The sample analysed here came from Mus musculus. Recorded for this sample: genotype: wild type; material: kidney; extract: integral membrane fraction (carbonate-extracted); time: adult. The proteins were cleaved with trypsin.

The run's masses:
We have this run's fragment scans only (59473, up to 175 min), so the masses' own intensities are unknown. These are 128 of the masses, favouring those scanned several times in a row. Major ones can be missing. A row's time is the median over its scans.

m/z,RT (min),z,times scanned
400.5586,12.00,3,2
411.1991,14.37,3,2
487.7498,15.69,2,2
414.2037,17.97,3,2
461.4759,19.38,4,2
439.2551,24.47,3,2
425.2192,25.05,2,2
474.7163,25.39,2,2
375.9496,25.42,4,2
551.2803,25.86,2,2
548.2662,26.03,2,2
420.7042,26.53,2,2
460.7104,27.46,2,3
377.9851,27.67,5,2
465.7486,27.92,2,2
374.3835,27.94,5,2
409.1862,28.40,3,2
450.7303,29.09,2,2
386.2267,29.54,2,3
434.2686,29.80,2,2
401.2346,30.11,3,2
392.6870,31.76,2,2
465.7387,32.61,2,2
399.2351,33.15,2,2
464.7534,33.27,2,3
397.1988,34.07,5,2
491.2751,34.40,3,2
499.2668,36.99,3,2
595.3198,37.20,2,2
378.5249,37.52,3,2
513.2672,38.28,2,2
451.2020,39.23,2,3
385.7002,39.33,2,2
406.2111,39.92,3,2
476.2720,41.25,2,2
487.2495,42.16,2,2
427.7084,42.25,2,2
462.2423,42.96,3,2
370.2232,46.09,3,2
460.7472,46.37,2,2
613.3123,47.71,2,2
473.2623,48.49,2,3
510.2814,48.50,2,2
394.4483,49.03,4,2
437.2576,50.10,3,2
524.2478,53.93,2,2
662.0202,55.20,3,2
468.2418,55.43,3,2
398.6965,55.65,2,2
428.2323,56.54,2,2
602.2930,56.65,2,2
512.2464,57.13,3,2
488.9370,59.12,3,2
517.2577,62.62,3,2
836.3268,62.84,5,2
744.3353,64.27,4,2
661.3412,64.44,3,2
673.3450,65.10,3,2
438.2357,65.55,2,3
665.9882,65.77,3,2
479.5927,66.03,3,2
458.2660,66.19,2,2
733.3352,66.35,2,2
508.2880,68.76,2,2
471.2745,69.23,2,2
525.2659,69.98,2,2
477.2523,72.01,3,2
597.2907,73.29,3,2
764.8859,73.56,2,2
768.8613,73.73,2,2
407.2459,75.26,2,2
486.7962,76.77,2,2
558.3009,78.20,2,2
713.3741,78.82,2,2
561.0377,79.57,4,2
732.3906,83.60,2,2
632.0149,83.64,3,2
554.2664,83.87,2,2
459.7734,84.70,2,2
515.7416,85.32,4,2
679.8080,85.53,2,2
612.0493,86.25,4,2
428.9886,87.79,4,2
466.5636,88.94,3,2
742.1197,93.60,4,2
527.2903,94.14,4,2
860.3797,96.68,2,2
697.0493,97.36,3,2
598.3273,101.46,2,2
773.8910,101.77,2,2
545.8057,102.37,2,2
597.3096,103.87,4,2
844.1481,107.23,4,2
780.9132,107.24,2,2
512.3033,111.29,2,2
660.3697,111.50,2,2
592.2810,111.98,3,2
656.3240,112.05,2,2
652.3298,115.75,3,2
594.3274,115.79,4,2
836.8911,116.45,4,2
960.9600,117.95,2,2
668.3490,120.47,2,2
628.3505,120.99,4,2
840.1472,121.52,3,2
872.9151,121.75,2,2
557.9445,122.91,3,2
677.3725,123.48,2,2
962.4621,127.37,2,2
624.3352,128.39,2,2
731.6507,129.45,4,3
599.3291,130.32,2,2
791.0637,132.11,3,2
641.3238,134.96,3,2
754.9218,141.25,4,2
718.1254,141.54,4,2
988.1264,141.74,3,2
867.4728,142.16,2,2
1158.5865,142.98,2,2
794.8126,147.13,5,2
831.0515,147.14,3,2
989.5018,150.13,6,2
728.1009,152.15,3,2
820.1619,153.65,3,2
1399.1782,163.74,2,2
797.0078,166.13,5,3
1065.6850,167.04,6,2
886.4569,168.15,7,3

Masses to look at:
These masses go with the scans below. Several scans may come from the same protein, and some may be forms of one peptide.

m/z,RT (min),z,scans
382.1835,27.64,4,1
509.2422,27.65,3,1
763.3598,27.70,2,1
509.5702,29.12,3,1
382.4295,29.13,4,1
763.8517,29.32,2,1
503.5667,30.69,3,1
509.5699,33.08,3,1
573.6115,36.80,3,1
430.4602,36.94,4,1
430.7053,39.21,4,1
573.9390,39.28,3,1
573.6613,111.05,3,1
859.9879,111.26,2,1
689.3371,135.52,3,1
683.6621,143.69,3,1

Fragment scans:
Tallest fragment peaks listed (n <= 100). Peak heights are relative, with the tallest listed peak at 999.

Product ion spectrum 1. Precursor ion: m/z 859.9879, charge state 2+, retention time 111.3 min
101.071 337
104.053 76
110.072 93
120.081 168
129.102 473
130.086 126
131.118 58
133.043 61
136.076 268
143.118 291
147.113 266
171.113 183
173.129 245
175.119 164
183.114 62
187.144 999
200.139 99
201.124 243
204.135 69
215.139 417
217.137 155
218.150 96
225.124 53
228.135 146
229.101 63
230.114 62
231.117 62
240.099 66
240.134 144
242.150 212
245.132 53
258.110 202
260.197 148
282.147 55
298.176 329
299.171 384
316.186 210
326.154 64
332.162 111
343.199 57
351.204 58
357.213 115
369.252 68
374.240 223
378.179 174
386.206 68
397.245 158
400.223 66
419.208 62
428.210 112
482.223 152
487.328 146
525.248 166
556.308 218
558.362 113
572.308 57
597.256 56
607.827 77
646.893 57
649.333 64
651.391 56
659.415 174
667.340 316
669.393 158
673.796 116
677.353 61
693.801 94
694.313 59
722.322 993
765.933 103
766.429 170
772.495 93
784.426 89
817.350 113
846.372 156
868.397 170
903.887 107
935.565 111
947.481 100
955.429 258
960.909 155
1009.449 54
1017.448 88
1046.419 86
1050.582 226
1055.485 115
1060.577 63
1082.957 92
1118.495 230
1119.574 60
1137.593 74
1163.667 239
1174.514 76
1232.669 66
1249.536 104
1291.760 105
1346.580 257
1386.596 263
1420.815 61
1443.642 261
Candidates, best first: {"GIQEKLDYITALNIK": "99%"}
Fragment ions:
101.071 → imm(Q)
129.102 → y1-H2O
130.086 → y1-NH3
136.076 → imm(Y)
143.118 → a2
147.113 → y1
171.113 → b2
260.197 → y2
282.147 → b3-NH3
299.171 → b3
357.213 → y3-NH3
374.240 → y3
386.206 → int. QEK
428.210 → b4
487.328 → y4
556.308 → b5
558.362 → y5
572.308 → b10-H2O 2+
607.827 → b11-H2O 2+
651.391 → b6-H2O
659.415 → y6
669.393 → b6
765.933 → y13-H2O 2+
766.429 → y13-NH3 2+
772.495 → y7
784.426 → b7
935.565 → y8
947.481 → b8
1050.582 → y9
1060.577 → b9
1163.667 → y10
1232.669 → b11
1291.760 → y11
1420.815 → y12

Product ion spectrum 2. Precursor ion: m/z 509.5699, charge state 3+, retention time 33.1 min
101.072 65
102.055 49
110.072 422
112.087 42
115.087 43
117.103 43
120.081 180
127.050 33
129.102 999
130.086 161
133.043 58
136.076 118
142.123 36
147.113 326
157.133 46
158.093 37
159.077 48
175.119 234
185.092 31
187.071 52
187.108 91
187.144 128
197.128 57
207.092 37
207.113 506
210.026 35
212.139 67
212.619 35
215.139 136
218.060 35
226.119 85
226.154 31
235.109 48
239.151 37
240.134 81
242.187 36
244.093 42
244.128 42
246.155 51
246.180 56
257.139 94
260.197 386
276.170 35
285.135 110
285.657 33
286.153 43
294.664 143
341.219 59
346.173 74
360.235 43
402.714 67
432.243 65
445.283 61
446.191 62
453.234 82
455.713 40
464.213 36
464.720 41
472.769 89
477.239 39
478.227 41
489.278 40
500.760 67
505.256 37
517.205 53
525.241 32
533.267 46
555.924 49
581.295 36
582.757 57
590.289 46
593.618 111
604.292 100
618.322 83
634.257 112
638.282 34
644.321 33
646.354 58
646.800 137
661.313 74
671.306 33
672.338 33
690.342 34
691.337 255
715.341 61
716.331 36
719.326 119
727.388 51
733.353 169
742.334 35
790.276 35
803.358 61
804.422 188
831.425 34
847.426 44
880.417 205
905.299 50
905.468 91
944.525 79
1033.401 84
Candidates, best first: {"SFKDSDKDGN[Deamidated]GDLK": "95%"}
Fragment ions:
120.081 → imm(F)
129.102 → y1-H2O
130.086 → y1-NH3
147.113 → y1
207.113 → a2
235.109 → b2
242.187 → y2-H2O
260.197 → y2
346.173 → b3-NH3
432.243 → y4
446.191 → int. KDSD
478.227 → b4
525.241 → y10 2+
582.757 → y11 2+
604.292 → y6
634.257 → b12 2+
638.282 → y12-NH3 2+
646.800 → y12 2+
719.326 → y7
847.426 → y8

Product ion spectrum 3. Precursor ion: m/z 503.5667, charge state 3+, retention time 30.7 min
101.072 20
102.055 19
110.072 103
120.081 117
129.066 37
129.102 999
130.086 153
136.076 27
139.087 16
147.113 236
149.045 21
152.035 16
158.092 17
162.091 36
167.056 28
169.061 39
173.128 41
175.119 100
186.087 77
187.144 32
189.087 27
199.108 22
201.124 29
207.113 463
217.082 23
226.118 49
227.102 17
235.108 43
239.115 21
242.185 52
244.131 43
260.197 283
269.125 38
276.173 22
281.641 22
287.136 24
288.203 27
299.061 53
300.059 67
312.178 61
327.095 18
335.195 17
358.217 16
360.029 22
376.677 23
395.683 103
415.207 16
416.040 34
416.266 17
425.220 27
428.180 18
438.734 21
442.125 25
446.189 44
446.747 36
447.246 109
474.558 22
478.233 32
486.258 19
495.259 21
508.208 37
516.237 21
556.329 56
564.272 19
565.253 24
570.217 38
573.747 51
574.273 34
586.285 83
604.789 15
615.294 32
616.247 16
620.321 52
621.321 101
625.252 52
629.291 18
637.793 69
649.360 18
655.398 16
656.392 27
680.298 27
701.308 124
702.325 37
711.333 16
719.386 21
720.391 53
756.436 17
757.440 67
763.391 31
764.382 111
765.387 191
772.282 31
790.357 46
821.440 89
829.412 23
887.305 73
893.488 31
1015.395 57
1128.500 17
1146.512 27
Against scan 2, the neutral mass is about 18.01 Da lighter. Recurring here: that scan's b2, b4, y1 and y2. Shifted by that mass, divided by the ion's charge: scan 2's b12 2+ to 625.252, y6 to 586.285, y7 to 701.308, y8 to 829.412, y10 2+ to 516.237.
Candidates, best first: {"SFKDSDKDGN[Ammonia-loss]GDLK": "70%"}
Fragment ions:
120.081 → imm(F)
129.102 → y1-H2O
130.086 → y1-NH3
147.113 → y1
207.113 → a2
235.108 → b2
242.185 → y2-H2O
260.197 → y2
327.095 → int. DGN[Ammonia-loss]G
395.683 → b7-H2O 2+
415.207 → y8 2+
446.189 → int. KDSD
474.558 → y13 3+
478.233 → b4
516.237 → y10 2+
565.253 → b5
573.747 → y11 2+
586.285 → y6
616.247 → b12-H2O 2+
625.252 → b12 2+
629.291 → y12-NH3 2+
637.793 → y12 2+
680.298 → b6
701.308 → y7
702.325 → y13-H2O 2+
711.333 → y13 2+
829.412 → y8
1128.500 → y11-H2O
1146.512 → y11

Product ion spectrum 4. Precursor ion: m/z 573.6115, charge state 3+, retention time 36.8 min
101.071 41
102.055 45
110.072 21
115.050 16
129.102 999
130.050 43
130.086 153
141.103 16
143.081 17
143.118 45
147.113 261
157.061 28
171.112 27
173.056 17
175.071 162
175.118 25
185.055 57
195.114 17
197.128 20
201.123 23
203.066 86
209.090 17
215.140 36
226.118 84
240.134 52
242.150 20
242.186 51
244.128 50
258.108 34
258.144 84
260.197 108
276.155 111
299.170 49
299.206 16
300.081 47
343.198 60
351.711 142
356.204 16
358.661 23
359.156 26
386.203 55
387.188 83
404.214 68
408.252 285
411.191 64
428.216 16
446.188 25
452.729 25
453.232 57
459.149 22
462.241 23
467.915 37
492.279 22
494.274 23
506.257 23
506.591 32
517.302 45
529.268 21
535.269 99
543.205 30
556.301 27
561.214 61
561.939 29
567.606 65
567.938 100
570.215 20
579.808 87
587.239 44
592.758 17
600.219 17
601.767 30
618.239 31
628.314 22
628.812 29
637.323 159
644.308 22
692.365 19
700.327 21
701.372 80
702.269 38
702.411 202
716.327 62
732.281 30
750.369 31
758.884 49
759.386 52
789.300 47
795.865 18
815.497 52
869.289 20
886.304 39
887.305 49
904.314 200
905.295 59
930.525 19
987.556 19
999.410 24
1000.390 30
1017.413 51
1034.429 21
Candidates, best first: {"DSDKDGNGDLKGIQEK": "99%"}
Fragment ions:
101.071 → imm(Q)
102.055 → imm(E)
129.102 → y1-H2O
130.086 → y1-NH3
143.118 → int. GI-CO
147.113 → y1
171.112 → int. GI
173.056 → int. DG
175.071 → a2
185.055 → b2-H2O
203.066 → b2
242.150 → int. IQ
242.186 → int. LK
244.128 → int. DK
258.108 → int. QE
258.144 → y2-H2O
276.155 → y2
299.170 → int. GIQ
299.206 → int. LKG
300.081 → b3-H2O
343.198 → y6-NH3 2+
351.711 → y6 2+
359.156 → int. DKD
386.203 → y3-H2O
387.188 → y3-NH3
404.214 → y3
408.252 → y7 2+
428.216 → int. GIQE
446.188 → b4
467.915 → y13 3+
494.274 → y9 2+
506.257 → y14 3+
506.591 → y14 3+ iso1
517.302 → y4
535.269 → y15 3+
543.205 → b5-H2O
561.214 → b5
567.606 → p-H2O 3+
567.938 → p-NH3 3+
579.808 → y11 2+
592.758 → b12-H2O 2+
600.219 → b6-H2O
601.767 → b12 2+
618.239 → b6
628.314 → y12-H2O 2+
628.812 → y12-NH3 2+
637.323 → y12 2+
692.365 → y13-H2O 2+
701.372 → y13 2+
702.411 → y6
732.281 → b7
750.369 → y14-NH3 2+
758.884 → y14 2+
759.386 → y14 2+ iso1
789.300 → b8
815.497 → y7
887.305 → b9-NH3
930.525 → y8
987.556 → y9
999.410 → b10-H2O
1000.390 → b10-NH3
1017.413 → b10

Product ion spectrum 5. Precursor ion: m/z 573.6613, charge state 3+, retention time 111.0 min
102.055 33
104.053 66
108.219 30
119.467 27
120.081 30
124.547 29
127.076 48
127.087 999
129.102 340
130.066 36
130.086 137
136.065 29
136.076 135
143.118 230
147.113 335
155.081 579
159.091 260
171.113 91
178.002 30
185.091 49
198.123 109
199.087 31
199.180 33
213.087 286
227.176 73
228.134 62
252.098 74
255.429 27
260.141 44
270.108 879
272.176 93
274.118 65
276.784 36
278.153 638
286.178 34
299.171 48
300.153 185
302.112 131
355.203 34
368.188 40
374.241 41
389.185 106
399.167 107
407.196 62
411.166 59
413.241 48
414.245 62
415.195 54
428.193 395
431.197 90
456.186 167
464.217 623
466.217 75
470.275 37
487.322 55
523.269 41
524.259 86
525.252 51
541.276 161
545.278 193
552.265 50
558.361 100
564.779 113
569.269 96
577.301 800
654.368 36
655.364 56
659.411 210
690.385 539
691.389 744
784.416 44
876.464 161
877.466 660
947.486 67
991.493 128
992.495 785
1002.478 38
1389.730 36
The same neutral mass as scan 1, at another charge and at about the same time. Recurring here: scan 1's b3, b7, b8, y1, y3, y4, y5 and y6.
Candidates, best first: {"GIQEKLDYITALNIK": "90%"}
Fragment ions:
102.055 → imm(E)
129.102 → y1-H2O
130.086 → y1-NH3
136.076 → imm(Y)
143.118 → a2
147.113 → y1
171.113 → b2
299.171 → b3
374.241 → y3
487.322 → y4
558.361 → y5
659.411 → y6
784.416 → b7
947.486 → b8
Apparently also in the isolation window: GPDWILGEMK [z=2] - b2 155.081, b3 270.108, y2 278.153, y3 407.196, b4 456.186, y4 464.217, b5 569.269, y5 577.301, y6 690.385, y7 876.464, y8 991.493

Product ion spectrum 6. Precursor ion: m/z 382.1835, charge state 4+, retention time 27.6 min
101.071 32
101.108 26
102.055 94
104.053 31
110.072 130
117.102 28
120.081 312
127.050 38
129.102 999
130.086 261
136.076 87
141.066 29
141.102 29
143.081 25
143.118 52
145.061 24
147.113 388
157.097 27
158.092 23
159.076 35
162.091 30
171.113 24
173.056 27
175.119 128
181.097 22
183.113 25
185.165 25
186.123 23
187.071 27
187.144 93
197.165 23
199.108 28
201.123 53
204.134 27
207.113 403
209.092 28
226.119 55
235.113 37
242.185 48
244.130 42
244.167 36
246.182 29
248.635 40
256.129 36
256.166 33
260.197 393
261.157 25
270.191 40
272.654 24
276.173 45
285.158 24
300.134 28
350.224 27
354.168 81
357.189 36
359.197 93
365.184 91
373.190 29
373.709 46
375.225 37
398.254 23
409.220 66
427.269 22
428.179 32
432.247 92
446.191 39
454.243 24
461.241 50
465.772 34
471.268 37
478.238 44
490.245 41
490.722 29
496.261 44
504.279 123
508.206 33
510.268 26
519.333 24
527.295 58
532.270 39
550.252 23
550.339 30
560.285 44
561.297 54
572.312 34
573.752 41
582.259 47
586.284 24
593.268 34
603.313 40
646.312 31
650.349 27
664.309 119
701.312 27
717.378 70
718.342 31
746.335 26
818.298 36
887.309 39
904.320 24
Compared with scan 2, the neutral mass is about 0.98 Da lighter. The peaks in common include scan 2's b4, y1, y2 and y4. Moved by the same mass, divided by the ion's charge: scan 2's y6 to 603.313, y7 to 718.342, y11 2+ to 582.259, y12 2+ to 646.312.
Candidates, best first: {"SFKDSDKDGNGDLK": "99%"}
Fragment ions:
101.108 → imm(K)
120.081 → imm(F)
129.102 → y1-H2O
130.086 → y1-NH3
147.113 → y1
207.113 → a2
242.185 → y2-H2O
260.197 → y2
375.225 → y3
432.247 → y4
446.191 → int. KDSD
478.238 → b4
490.722 → b9 2+
573.752 → y11-NH3 2+
582.259 → y11 2+
586.284 → y6-NH3
603.313 → y6
646.312 → y12 2+
701.312 → y7-NH3
718.342 → y7

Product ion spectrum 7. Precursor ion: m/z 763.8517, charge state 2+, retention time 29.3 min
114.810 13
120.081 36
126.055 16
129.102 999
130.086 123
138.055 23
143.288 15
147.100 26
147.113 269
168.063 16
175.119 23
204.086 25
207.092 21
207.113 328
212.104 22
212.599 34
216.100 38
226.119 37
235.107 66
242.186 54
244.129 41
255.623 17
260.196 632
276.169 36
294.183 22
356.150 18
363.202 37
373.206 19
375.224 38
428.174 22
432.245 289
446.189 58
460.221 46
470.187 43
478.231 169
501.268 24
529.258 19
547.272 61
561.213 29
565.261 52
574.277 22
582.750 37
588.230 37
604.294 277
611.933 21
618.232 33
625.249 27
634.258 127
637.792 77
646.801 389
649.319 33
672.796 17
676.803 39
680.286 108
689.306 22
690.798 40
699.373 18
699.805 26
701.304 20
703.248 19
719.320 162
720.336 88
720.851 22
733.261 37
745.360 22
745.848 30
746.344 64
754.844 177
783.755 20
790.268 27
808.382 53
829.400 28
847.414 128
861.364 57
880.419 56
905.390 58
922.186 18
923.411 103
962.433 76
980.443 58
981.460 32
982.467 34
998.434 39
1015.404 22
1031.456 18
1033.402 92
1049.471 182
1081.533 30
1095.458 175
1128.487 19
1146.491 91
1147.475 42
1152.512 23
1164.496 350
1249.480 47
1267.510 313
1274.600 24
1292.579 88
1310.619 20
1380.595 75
Same neutral mass as scan 2, in a different charge state, but 4 min earlier. The peaks in common include scan 2's y1, y2, y4, y6, y7, y8, y11 2+ and y12 2+.
Candidates, best first: {"SFKDSDKDGN[Deamidated]GDLK": "99%"}
Fragment ions:
120.081 → imm(F)
129.102 → y1-H2O
130.086 → y1-NH3
147.113 → y1
207.113 → a2
235.107 → b2
242.186 → y2-H2O
244.129 → int. KD
260.196 → y2
276.169 → int. FK
363.202 → b3
375.224 → y3
432.245 → y4
446.189 → int. KDSD
460.221 → b4-H2O
478.231 → b4
529.258 → y5-H2O
547.272 → y5
565.261 → b5
582.750 → y11 2+
604.294 → y6
625.249 → b12-H2O 2+
634.258 → b12 2+
637.792 → y12-H2O 2+
646.801 → y12 2+
680.286 → b6
690.798 → b13 2+
701.304 → y7-H2O
719.320 → y7
720.336 → y13 2+
754.844 → p-H2O 2+
808.382 → b7
829.400 → y8-H2O
847.414 → y8
923.411 → b8
962.433 → y9
1031.456 → y10-H2O
1049.471 → y10
1095.458 → b10
1146.491 → y11-H2O
1147.475 → y11-NH3
1164.496 → y11
1267.510 → b12
1380.595 → b13

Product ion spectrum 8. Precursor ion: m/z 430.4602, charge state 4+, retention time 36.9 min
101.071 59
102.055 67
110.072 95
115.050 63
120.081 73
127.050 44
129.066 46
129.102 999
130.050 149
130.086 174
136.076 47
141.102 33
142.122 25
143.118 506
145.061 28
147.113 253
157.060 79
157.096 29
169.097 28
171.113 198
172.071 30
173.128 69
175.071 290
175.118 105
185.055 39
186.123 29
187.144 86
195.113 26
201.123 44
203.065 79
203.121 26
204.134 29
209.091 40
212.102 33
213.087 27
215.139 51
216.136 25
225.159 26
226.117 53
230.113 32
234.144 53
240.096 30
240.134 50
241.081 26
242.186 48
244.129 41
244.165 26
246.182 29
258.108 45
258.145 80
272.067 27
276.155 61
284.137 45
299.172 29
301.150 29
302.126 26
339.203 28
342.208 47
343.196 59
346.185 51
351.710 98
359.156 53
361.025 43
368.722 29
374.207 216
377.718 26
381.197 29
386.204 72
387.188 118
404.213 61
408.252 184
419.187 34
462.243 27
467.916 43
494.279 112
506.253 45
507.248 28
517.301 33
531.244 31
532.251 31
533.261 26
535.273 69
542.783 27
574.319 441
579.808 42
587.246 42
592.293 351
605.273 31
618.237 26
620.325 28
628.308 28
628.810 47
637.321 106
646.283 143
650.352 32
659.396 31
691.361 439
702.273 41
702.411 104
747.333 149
The same neutral mass as scan 4, in a different charge state and at about the same time. Recurring here: that scan's y6 2+, y7 2+, y9 2+, y11 2+, y12 2+, y13 3+, y14 3+ and y15 3+.
Candidates, best first: {"DSDKDGNGDLKGIQEK": "99%"}
Fragment ions:
101.071 → imm(Q)
102.055 → imm(E)
129.102 → y1-H2O
130.086 → y1-NH3
147.113 → y1
175.071 → a2
185.055 → b2-H2O
203.065 → b2
258.145 → y2-H2O
276.155 → y2
299.172 → int. GIQ
301.150 → int. KDG
343.196 → y6-NH3 2+
351.710 → y6 2+
359.156 → int. DKD
386.204 → y3-H2O
387.188 → y3-NH3
404.213 → y3
408.252 → y7 2+
467.916 → y13 3+
494.279 → y9 2+
506.253 → y14 3+
517.301 → y4
535.273 → y15 3+
542.783 → y10-NH3 2+
574.319 → y5
579.808 → y11 2+
618.237 → b6
628.810 → y12-NH3 2+
637.321 → y12 2+
702.411 → y6

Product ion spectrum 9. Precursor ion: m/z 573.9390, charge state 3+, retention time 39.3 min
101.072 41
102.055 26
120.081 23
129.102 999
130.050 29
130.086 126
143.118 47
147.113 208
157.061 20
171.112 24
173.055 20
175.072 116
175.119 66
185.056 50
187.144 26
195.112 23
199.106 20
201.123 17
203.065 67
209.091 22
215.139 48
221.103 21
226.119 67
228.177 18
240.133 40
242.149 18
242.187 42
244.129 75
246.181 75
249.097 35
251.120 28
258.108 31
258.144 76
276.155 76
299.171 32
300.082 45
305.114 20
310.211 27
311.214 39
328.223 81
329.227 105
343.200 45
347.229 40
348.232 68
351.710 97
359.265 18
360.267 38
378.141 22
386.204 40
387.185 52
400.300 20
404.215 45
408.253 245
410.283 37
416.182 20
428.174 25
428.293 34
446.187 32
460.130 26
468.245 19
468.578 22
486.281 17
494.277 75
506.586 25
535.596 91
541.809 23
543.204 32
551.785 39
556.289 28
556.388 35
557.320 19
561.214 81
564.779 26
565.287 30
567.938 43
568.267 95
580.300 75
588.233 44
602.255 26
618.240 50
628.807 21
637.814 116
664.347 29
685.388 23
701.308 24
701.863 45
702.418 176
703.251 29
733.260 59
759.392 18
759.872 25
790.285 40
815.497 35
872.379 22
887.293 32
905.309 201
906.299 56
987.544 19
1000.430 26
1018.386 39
Relative to scan 4, the neutral mass is about 0.98 Da heavier. The peaks in common include that scan's y2, y3, y6, y6 2+, y7, y7 2+, y9 and y9 2+. Shifted by that mass, divided by the ion's charge: that scan's b7 to 733.260, b8 to 790.285, b10 to 1018.386, b12 2+ to 602.255, y11 2+ to 580.300.
Candidates, best first: {"DSDKDGN[Deamidated]GDLKGIQEK": "99%"}
Fragment ions:
101.072 → imm(Q)
102.055 → imm(E)
129.102 → y1-H2O
130.086 → y1-NH3
143.118 → int. GI-CO
147.113 → y1
171.112 → int. GI
173.055 → int. DG
175.072 → a2
185.056 → b2-H2O
203.065 → b2
242.149 → int. IQ
242.187 → int. LK
244.129 → int. DK
258.108 → int. QE
258.144 → y2-H2O
276.155 → y2
299.171 → int. GIQ
300.082 → b3-H2O
343.200 → y6-NH3 2+
351.710 → y6 2+
386.204 → y3-H2O
387.185 → y3-NH3
404.215 → y3
408.253 → y7 2+
428.174 → b4-H2O
446.187 → b4
468.245 → y13 3+
468.578 → y13 3+ iso1
494.277 → y9 2+
506.586 → y14 3+
535.596 → y15 3+
543.204 → b5-H2O
551.785 → y10 2+
561.214 → b5
567.938 → p-H2O 3+
568.267 → p-NH3 3+
580.300 → y11 2+
602.255 → b12 2+
618.240 → b6
628.807 → y12-H2O 2+
637.814 → y12 2+
685.388 → y6-NH3
701.863 → y13 2+
702.418 → y6
733.260 → b7
790.285 → b8
815.497 → y7
887.293 → b9-H2O
905.309 → b9
987.544 → y9
1018.386 → b10

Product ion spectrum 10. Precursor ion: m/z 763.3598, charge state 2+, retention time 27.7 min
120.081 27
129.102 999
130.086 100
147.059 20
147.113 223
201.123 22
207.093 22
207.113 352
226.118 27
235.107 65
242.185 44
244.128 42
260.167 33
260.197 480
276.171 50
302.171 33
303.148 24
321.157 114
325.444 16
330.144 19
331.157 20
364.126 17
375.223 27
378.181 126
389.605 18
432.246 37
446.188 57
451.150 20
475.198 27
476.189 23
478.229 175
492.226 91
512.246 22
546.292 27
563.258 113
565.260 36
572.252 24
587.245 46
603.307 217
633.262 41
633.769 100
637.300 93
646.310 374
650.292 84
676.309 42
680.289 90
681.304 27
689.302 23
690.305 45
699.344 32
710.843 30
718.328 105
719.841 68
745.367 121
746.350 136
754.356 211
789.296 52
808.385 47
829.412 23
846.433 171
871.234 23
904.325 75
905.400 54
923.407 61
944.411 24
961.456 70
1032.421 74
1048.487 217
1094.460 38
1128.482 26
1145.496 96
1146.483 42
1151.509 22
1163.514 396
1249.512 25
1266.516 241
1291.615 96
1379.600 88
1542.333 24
The same neutral mass as scan 6, at another charge and at about the same time. The peaks in common include scan 6's b4, y1, y2, y3, y4, y6, y7 and y12 2+.
Candidates, best first: {"SFKDSDKDGNGDLK": "99%"}
Fragment ions:
120.081 → imm(F)
129.102 → y1-H2O
130.086 → y1-NH3
147.113 → y1
207.113 → a2
235.107 → b2
242.185 → y2-H2O
244.128 → int. KD
260.197 → y2
276.171 → int. FK
375.223 → y3
432.246 → y4
446.188 → int. KDSD
478.229 → b4
546.292 → y5
565.260 → b5
603.307 → y6
633.769 → b12 2+
637.300 → y12-H2O 2+
646.310 → y12 2+
680.289 → b6
681.304 → b13-H2O 2+
690.305 → b13 2+
710.843 → y13-H2O 2+
718.328 → y7
719.841 → y13 2+
754.356 → p-H2O 2+
808.385 → b7
829.412 → y8-NH3
846.433 → y8
905.400 → b8-H2O
923.407 → b8
961.456 → y9
1048.487 → y10
1094.460 → b10
1145.496 → y11-H2O
1146.483 → y11-NH3
1151.509 → b11
1163.514 → y11
1249.512 → b12-NH3
1266.516 → b12
1291.615 → y12
1379.600 → b13

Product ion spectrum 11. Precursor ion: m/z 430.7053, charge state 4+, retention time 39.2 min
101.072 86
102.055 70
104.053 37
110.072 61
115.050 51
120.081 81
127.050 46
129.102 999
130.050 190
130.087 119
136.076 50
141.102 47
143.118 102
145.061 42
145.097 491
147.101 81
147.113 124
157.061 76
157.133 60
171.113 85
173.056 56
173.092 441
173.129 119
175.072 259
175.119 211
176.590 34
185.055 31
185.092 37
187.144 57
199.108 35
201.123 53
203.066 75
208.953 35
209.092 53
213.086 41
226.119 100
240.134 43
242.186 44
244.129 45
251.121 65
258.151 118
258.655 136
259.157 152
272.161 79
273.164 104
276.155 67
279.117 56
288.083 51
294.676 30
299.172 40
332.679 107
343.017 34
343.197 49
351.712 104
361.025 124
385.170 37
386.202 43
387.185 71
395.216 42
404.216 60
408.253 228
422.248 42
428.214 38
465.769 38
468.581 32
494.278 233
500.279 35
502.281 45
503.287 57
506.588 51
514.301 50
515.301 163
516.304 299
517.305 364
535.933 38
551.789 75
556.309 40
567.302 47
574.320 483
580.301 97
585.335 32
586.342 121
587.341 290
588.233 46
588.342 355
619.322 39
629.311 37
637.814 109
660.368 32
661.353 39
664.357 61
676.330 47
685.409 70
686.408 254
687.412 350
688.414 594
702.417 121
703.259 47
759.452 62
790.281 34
Same neutral mass as scan 9, at another charge and at about the same time. The peaks in common include that scan's y6, y6 2+, y7 2+, y9 2+, y10 2+, y11 2+, y12 2+ and y14 3+.
Candidates, best first: {"DSDKDGN[Deamidated]GDLKGIQEK": "99%"}
Fragment ions:
101.072 → imm(Q)
102.055 → imm(E)
129.102 → y1-H2O
130.087 → y1-NH3
147.113 → y1
175.072 → a2
185.055 → b2-H2O
203.066 → b2
276.155 → y2
288.083 → int. DGN[Deamidated]
299.172 → int. GIQ
343.197 → y6-NH3 2+
351.712 → y6 2+
386.202 → y3-H2O
387.185 → y3-NH3
404.216 → y3
408.253 → y7 2+
428.214 → int. GIQE
465.769 → y8 2+
494.278 → y9 2+
506.588 → y14 3+
551.789 → y10 2+
556.309 → y5-H2O
574.320 → y5
580.301 → y11 2+
637.814 → y12 2+
702.417 → y6
790.281 → b8

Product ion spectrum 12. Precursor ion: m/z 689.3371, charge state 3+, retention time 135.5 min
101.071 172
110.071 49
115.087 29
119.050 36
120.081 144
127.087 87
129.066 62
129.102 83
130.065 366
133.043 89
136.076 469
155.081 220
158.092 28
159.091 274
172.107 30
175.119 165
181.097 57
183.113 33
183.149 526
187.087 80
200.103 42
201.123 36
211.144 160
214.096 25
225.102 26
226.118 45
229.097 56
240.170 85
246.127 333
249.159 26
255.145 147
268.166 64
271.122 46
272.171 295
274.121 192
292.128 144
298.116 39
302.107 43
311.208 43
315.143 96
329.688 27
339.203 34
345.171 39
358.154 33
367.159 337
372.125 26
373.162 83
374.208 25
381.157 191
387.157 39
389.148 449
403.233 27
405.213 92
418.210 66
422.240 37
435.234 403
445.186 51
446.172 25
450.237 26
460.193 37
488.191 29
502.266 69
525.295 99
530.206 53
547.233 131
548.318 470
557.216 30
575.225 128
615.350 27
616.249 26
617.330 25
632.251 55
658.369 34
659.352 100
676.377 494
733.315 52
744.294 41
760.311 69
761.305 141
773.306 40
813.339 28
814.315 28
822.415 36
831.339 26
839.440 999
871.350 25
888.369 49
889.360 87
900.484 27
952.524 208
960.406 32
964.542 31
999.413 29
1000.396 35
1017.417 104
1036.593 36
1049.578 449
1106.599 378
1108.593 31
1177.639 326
Candidates, best first: {"C[Carbamidomethyl]LDWWQAGPIYQIYPR": "99%"}
Fragment ions:
101.071 → imm(Q)
127.087 → int. GP-CO
129.066 → int. AG
133.043 → a1
136.076 → imm(Y)
155.081 → int. GP
158.092 → y1-NH3
159.091 → imm(W)
172.107 → int. QA-CO
175.119 → y1
183.149 → int. PI-CO
200.103 → int. QA
211.144 → int. PI
226.118 → int. AGP
246.127 → a2
255.145 → y2-NH3
268.166 → int. GPI
272.171 → y2
274.121 → b2
292.128 → int. YQ
315.143 → int. WQ
339.203 → int. AGPI
345.171 → int. WW-CO
373.162 → int. WW
374.208 → int. PIY
389.148 → b3
405.213 → int. IYQ
418.210 → y3-NH3
435.234 → y3
488.191 → int. DWW
502.266 → int. PIYQ
525.295 → y8 2+
547.233 → a4
548.318 → y4
557.216 → b4-H2O
575.225 → b4
615.350 → int. PIYQI
616.249 → int. DWWQ
659.352 → y5-NH3
676.377 → y5
733.315 → a5
761.305 → b5
822.415 → y6-NH3
839.440 → y6
871.350 → b6-H2O
889.360 → b6
952.524 → y7
960.406 → b7
999.413 → b8-H2O
1000.396 → b8-NH3
1017.417 → b8
1049.578 → y8
1106.599 → y9
1177.639 → y10

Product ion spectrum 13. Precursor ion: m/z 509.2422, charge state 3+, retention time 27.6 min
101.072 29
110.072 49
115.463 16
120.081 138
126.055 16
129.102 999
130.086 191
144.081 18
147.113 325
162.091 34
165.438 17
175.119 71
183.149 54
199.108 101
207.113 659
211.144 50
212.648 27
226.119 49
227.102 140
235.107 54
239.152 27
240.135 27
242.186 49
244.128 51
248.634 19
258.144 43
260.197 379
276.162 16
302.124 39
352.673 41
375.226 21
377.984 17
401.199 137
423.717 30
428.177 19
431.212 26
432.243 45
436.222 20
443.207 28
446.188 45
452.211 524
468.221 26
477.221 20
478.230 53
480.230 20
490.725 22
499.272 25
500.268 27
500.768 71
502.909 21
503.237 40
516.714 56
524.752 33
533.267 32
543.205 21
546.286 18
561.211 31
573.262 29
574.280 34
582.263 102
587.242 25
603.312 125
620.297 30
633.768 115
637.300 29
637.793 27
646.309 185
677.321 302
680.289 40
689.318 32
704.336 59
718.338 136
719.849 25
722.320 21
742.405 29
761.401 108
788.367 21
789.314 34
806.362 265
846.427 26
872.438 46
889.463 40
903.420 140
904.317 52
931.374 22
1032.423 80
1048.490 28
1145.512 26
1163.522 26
The same neutral mass as scan 6, at another charge and at about the same time. Recurring here: that scan's y1, y2, y3, y4, y6, y7, y11 2+ and y12 2+.
Candidates, best first: {"SFKDSDKDGNGDLK": "99%"}
Fragment ions:
120.081 → imm(F)
129.102 → y1-H2O
130.086 → y1-NH3
147.113 → y1
207.113 → a2
235.107 → b2
242.186 → y2-H2O
260.197 → y2
375.226 → y3
423.717 → y8 2+
431.212 → y12 3+
432.243 → y4
446.188 → int. KDSD
478.230 → b4
480.230 → y13 3+
490.725 → b9 2+
503.237 → p-H2O 3+
524.752 → y10 2+
546.286 → y5
573.262 → y11-H2O 2+
582.263 → y11 2+
603.312 → y6
633.768 → b12 2+
637.300 → y12-H2O 2+
637.793 → y12-NH3 2+
646.309 → y12 2+
680.289 → b6
718.338 → y7
719.849 → y13 2+
846.427 → y8
1048.490 → y10
1145.512 → y11-H2O
1163.522 → y11
Apparently also in the isolation window: IPEGSSAAER [z=2] - y1 175.119, b2 211.144, y5 533.267, y6 620.297, y7 677.321, y8 806.362, y9 903.420

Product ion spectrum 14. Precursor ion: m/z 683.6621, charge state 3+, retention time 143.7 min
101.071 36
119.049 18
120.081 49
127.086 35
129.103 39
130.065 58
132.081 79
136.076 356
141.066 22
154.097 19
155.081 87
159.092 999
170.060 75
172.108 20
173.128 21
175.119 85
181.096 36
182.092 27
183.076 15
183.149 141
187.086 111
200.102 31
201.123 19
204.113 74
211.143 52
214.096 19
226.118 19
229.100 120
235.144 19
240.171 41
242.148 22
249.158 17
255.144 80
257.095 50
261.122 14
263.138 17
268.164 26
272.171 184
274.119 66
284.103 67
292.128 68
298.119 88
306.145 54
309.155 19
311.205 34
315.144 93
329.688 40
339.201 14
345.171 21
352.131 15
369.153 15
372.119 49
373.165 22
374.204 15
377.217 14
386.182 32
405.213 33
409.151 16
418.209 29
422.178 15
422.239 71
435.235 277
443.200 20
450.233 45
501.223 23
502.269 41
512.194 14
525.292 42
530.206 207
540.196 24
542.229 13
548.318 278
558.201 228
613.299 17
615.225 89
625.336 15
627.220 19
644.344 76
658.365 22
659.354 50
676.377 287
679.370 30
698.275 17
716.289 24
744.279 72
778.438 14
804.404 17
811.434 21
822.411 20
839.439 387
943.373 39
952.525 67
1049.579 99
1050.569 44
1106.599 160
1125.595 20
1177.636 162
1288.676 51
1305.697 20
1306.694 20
Relative to scan 12, this peptide measures about 17.03 Da lighter. Recurring here: that scan's y4, y5, y6, y7, y8, y8 2+, y9 and y10. Shifted by that mass: scan 12's b2 to 257.095, b3 to 372.119, b4 to 558.201, b5 to 744.279, b7 to 943.373.
Candidates, best first: {"C[Pyro-carbamidomethyl]LDWWQAGPIYQIYPR": "75%"}
Fragment ions:
101.071 → imm(Q)
127.086 → int. GP-CO
136.076 → imm(Y)
155.081 → int. GP
159.092 → imm(W)
172.108 → int. QA-CO
175.119 → y1
183.149 → int. PI-CO
200.102 → int. QA
211.143 → int. PI
226.118 → int. AGP
229.100 → a2
242.148 → int. QI
255.144 → y2-NH3
257.095 → b2
261.122 → int. YP
268.164 → int. GPI
272.171 → y2
292.128 → int. YQ
315.144 → int. WQ
339.201 → int. AGPI
345.171 → int. WW-CO
372.119 → b3
373.165 → int. WW
374.204 → int. PIY
386.182 → int. WQA
405.213 → int. IYQ
418.209 → y3-NH3
435.235 → y3
443.200 → int. WQAG
501.223 → int. WWQ
502.269 → int. PIYQ
525.292 → y8 2+
530.206 → a4
540.196 → b4-H2O
548.318 → y4
558.201 → b4
659.354 → y5-NH3
676.377 → y5
716.289 → a5
744.279 → b5
822.411 → y6-NH3
839.439 → y6
943.373 → b7
952.525 → y7
1049.579 → y8
1106.599 → y9
1177.636 → y10
1288.676 → y11-NH3
1305.697 → y11
1306.694 → y11 iso1

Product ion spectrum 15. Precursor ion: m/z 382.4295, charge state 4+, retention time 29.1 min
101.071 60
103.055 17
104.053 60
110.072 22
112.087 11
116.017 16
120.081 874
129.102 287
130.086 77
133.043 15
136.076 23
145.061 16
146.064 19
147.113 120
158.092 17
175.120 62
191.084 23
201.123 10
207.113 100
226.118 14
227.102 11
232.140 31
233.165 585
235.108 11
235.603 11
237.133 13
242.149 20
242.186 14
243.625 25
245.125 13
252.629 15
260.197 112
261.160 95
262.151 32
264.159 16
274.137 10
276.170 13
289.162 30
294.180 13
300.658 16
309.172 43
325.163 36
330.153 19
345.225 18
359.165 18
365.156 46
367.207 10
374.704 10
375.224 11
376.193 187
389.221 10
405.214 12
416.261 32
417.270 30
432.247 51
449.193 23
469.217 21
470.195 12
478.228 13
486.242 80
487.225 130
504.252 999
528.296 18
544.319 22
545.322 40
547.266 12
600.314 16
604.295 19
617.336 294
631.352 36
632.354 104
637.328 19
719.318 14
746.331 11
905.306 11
The same neutral mass as scan 7, in a different charge state and at about the same time. Shared peaks include scan 7's b4, y1, y2, y3, y4, y5, y6 and y7.
Candidates, best first: {"SFKDSDKDGN[Deamidated]GDLK": "98%"}
Fragment ions:
120.081 → imm(F)
129.102 → y1-H2O
130.086 → y1-NH3
147.113 → y1
207.113 → a2
235.108 → b2
242.186 → y2-H2O
260.197 → y2
274.137 → y5 2+
375.224 → y3
432.247 → y4
478.228 → b4
547.266 → y5
604.295 → y6
719.318 → y7

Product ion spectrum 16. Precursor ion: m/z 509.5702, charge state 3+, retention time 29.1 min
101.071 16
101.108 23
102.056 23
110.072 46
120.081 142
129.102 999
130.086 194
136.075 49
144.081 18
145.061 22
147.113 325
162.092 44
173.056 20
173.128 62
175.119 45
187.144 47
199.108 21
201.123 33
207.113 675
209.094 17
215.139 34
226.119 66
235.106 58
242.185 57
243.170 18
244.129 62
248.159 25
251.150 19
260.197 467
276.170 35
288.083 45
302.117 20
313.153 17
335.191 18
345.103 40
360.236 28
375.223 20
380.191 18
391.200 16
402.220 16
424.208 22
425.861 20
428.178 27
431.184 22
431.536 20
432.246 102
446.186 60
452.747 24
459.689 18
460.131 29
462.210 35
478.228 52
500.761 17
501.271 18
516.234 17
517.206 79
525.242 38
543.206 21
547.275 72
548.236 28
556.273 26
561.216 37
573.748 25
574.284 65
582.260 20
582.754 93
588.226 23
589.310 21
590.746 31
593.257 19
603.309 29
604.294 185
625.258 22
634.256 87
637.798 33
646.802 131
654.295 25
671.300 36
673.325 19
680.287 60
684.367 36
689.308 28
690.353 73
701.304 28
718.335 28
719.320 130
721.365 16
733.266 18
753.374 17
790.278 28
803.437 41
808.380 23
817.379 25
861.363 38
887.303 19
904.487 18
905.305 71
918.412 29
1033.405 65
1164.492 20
Same neutral mass as scan 7, at another charge and at about the same time. Recurring here: that scan's y3, y4, y5, y6, y7, y11, y11 2+ and y12 2+.
Candidates, best first: {"SFKDSDKDGN[Deamidated]GDLK": "99%"}
Fragment ions:
101.108 → imm(K)
120.081 → imm(F)
129.102 → y1-H2O
130.086 → y1-NH3
145.061 → int. DG-CO
147.113 → y1
173.056 → int. DG
207.113 → a2
235.106 → b2
242.185 → y2-H2O
243.170 → y2-NH3
244.129 → int. KD
260.197 → y2
276.170 → int. FK
288.083 → int. DGN[Deamidated]
345.103 → int. DGN[Deamidated]G
375.223 → y3
391.200 → int. FKD
424.208 → y8 2+
431.536 → y12 3+
432.246 → y4
446.186 → int. KDSD
462.210 → b8 2+
478.228 → b4
516.234 → y10-H2O 2+
525.242 → y10 2+
547.275 → y5
548.236 → b10 2+
573.748 → y11-H2O 2+
582.754 → y11 2+
604.294 → y6
625.258 → b12-H2O 2+
634.256 → b12 2+
637.798 → y12-H2O 2+
646.802 → y12 2+
680.287 → b6
701.304 → y7-H2O
719.320 → y7
808.380 → b7
1164.492 → y11

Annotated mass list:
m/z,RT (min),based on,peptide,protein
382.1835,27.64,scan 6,SFKDSDKDGNGDLK,Slc3a1
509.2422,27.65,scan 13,SFKDSDKDGNGDLK,Slc3a1
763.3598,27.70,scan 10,SFKDSDKDGNGDLK,Slc3a1
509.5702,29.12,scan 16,SFKDSDKDGN[Deamidated]GDLK,Slc3a1
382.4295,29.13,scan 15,SFKDSDKDGN[Deamidated]GDLK,Slc3a1
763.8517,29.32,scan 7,SFKDSDKDGN[Deamidated]GDLK,Slc3a1
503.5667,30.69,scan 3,SFKDSDKDGN[Ammonia-loss]GDLK (uncertain),"Slc3a1, if the peptide is right"
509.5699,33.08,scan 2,SFKDSDKDGN[Deamidated]GDLK,Slc3a1
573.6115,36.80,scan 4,DSDKDGNGDLKGIQEK,Slc3a1
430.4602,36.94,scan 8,DSDKDGNGDLKGIQEK,Slc3a1
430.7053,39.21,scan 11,DSDKDGN[Deamidated]GDLKGIQEK,Slc3a1
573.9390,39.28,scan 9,DSDKDGN[Deamidated]GDLKGIQEK,Slc3a1
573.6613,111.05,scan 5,GIQEKLDYITALNIK,Slc3a1
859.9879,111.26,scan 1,GIQEKLDYITALNIK,Slc3a1
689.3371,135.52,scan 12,C[Carbamidomethyl]LDWWQAGPIYQIYPR,Slc3a1
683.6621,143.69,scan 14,C[Pyro-carbamidomethyl]LDWWQAGPIYQIYPR (uncertain),"Slc3a1, if the peptide is right"

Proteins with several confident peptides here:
- Scans 1, 2, 4, 5, 6, 7, 8, 9, 10, 11, 12, 13, 15 and 16: 4 peptides of Amino acid transporter heavy chain SLC3A1 (Slc3a1, Q91WV7). These scans cover residues 113-157 of its 685 residues. Scans 3 and 14 may belong here too.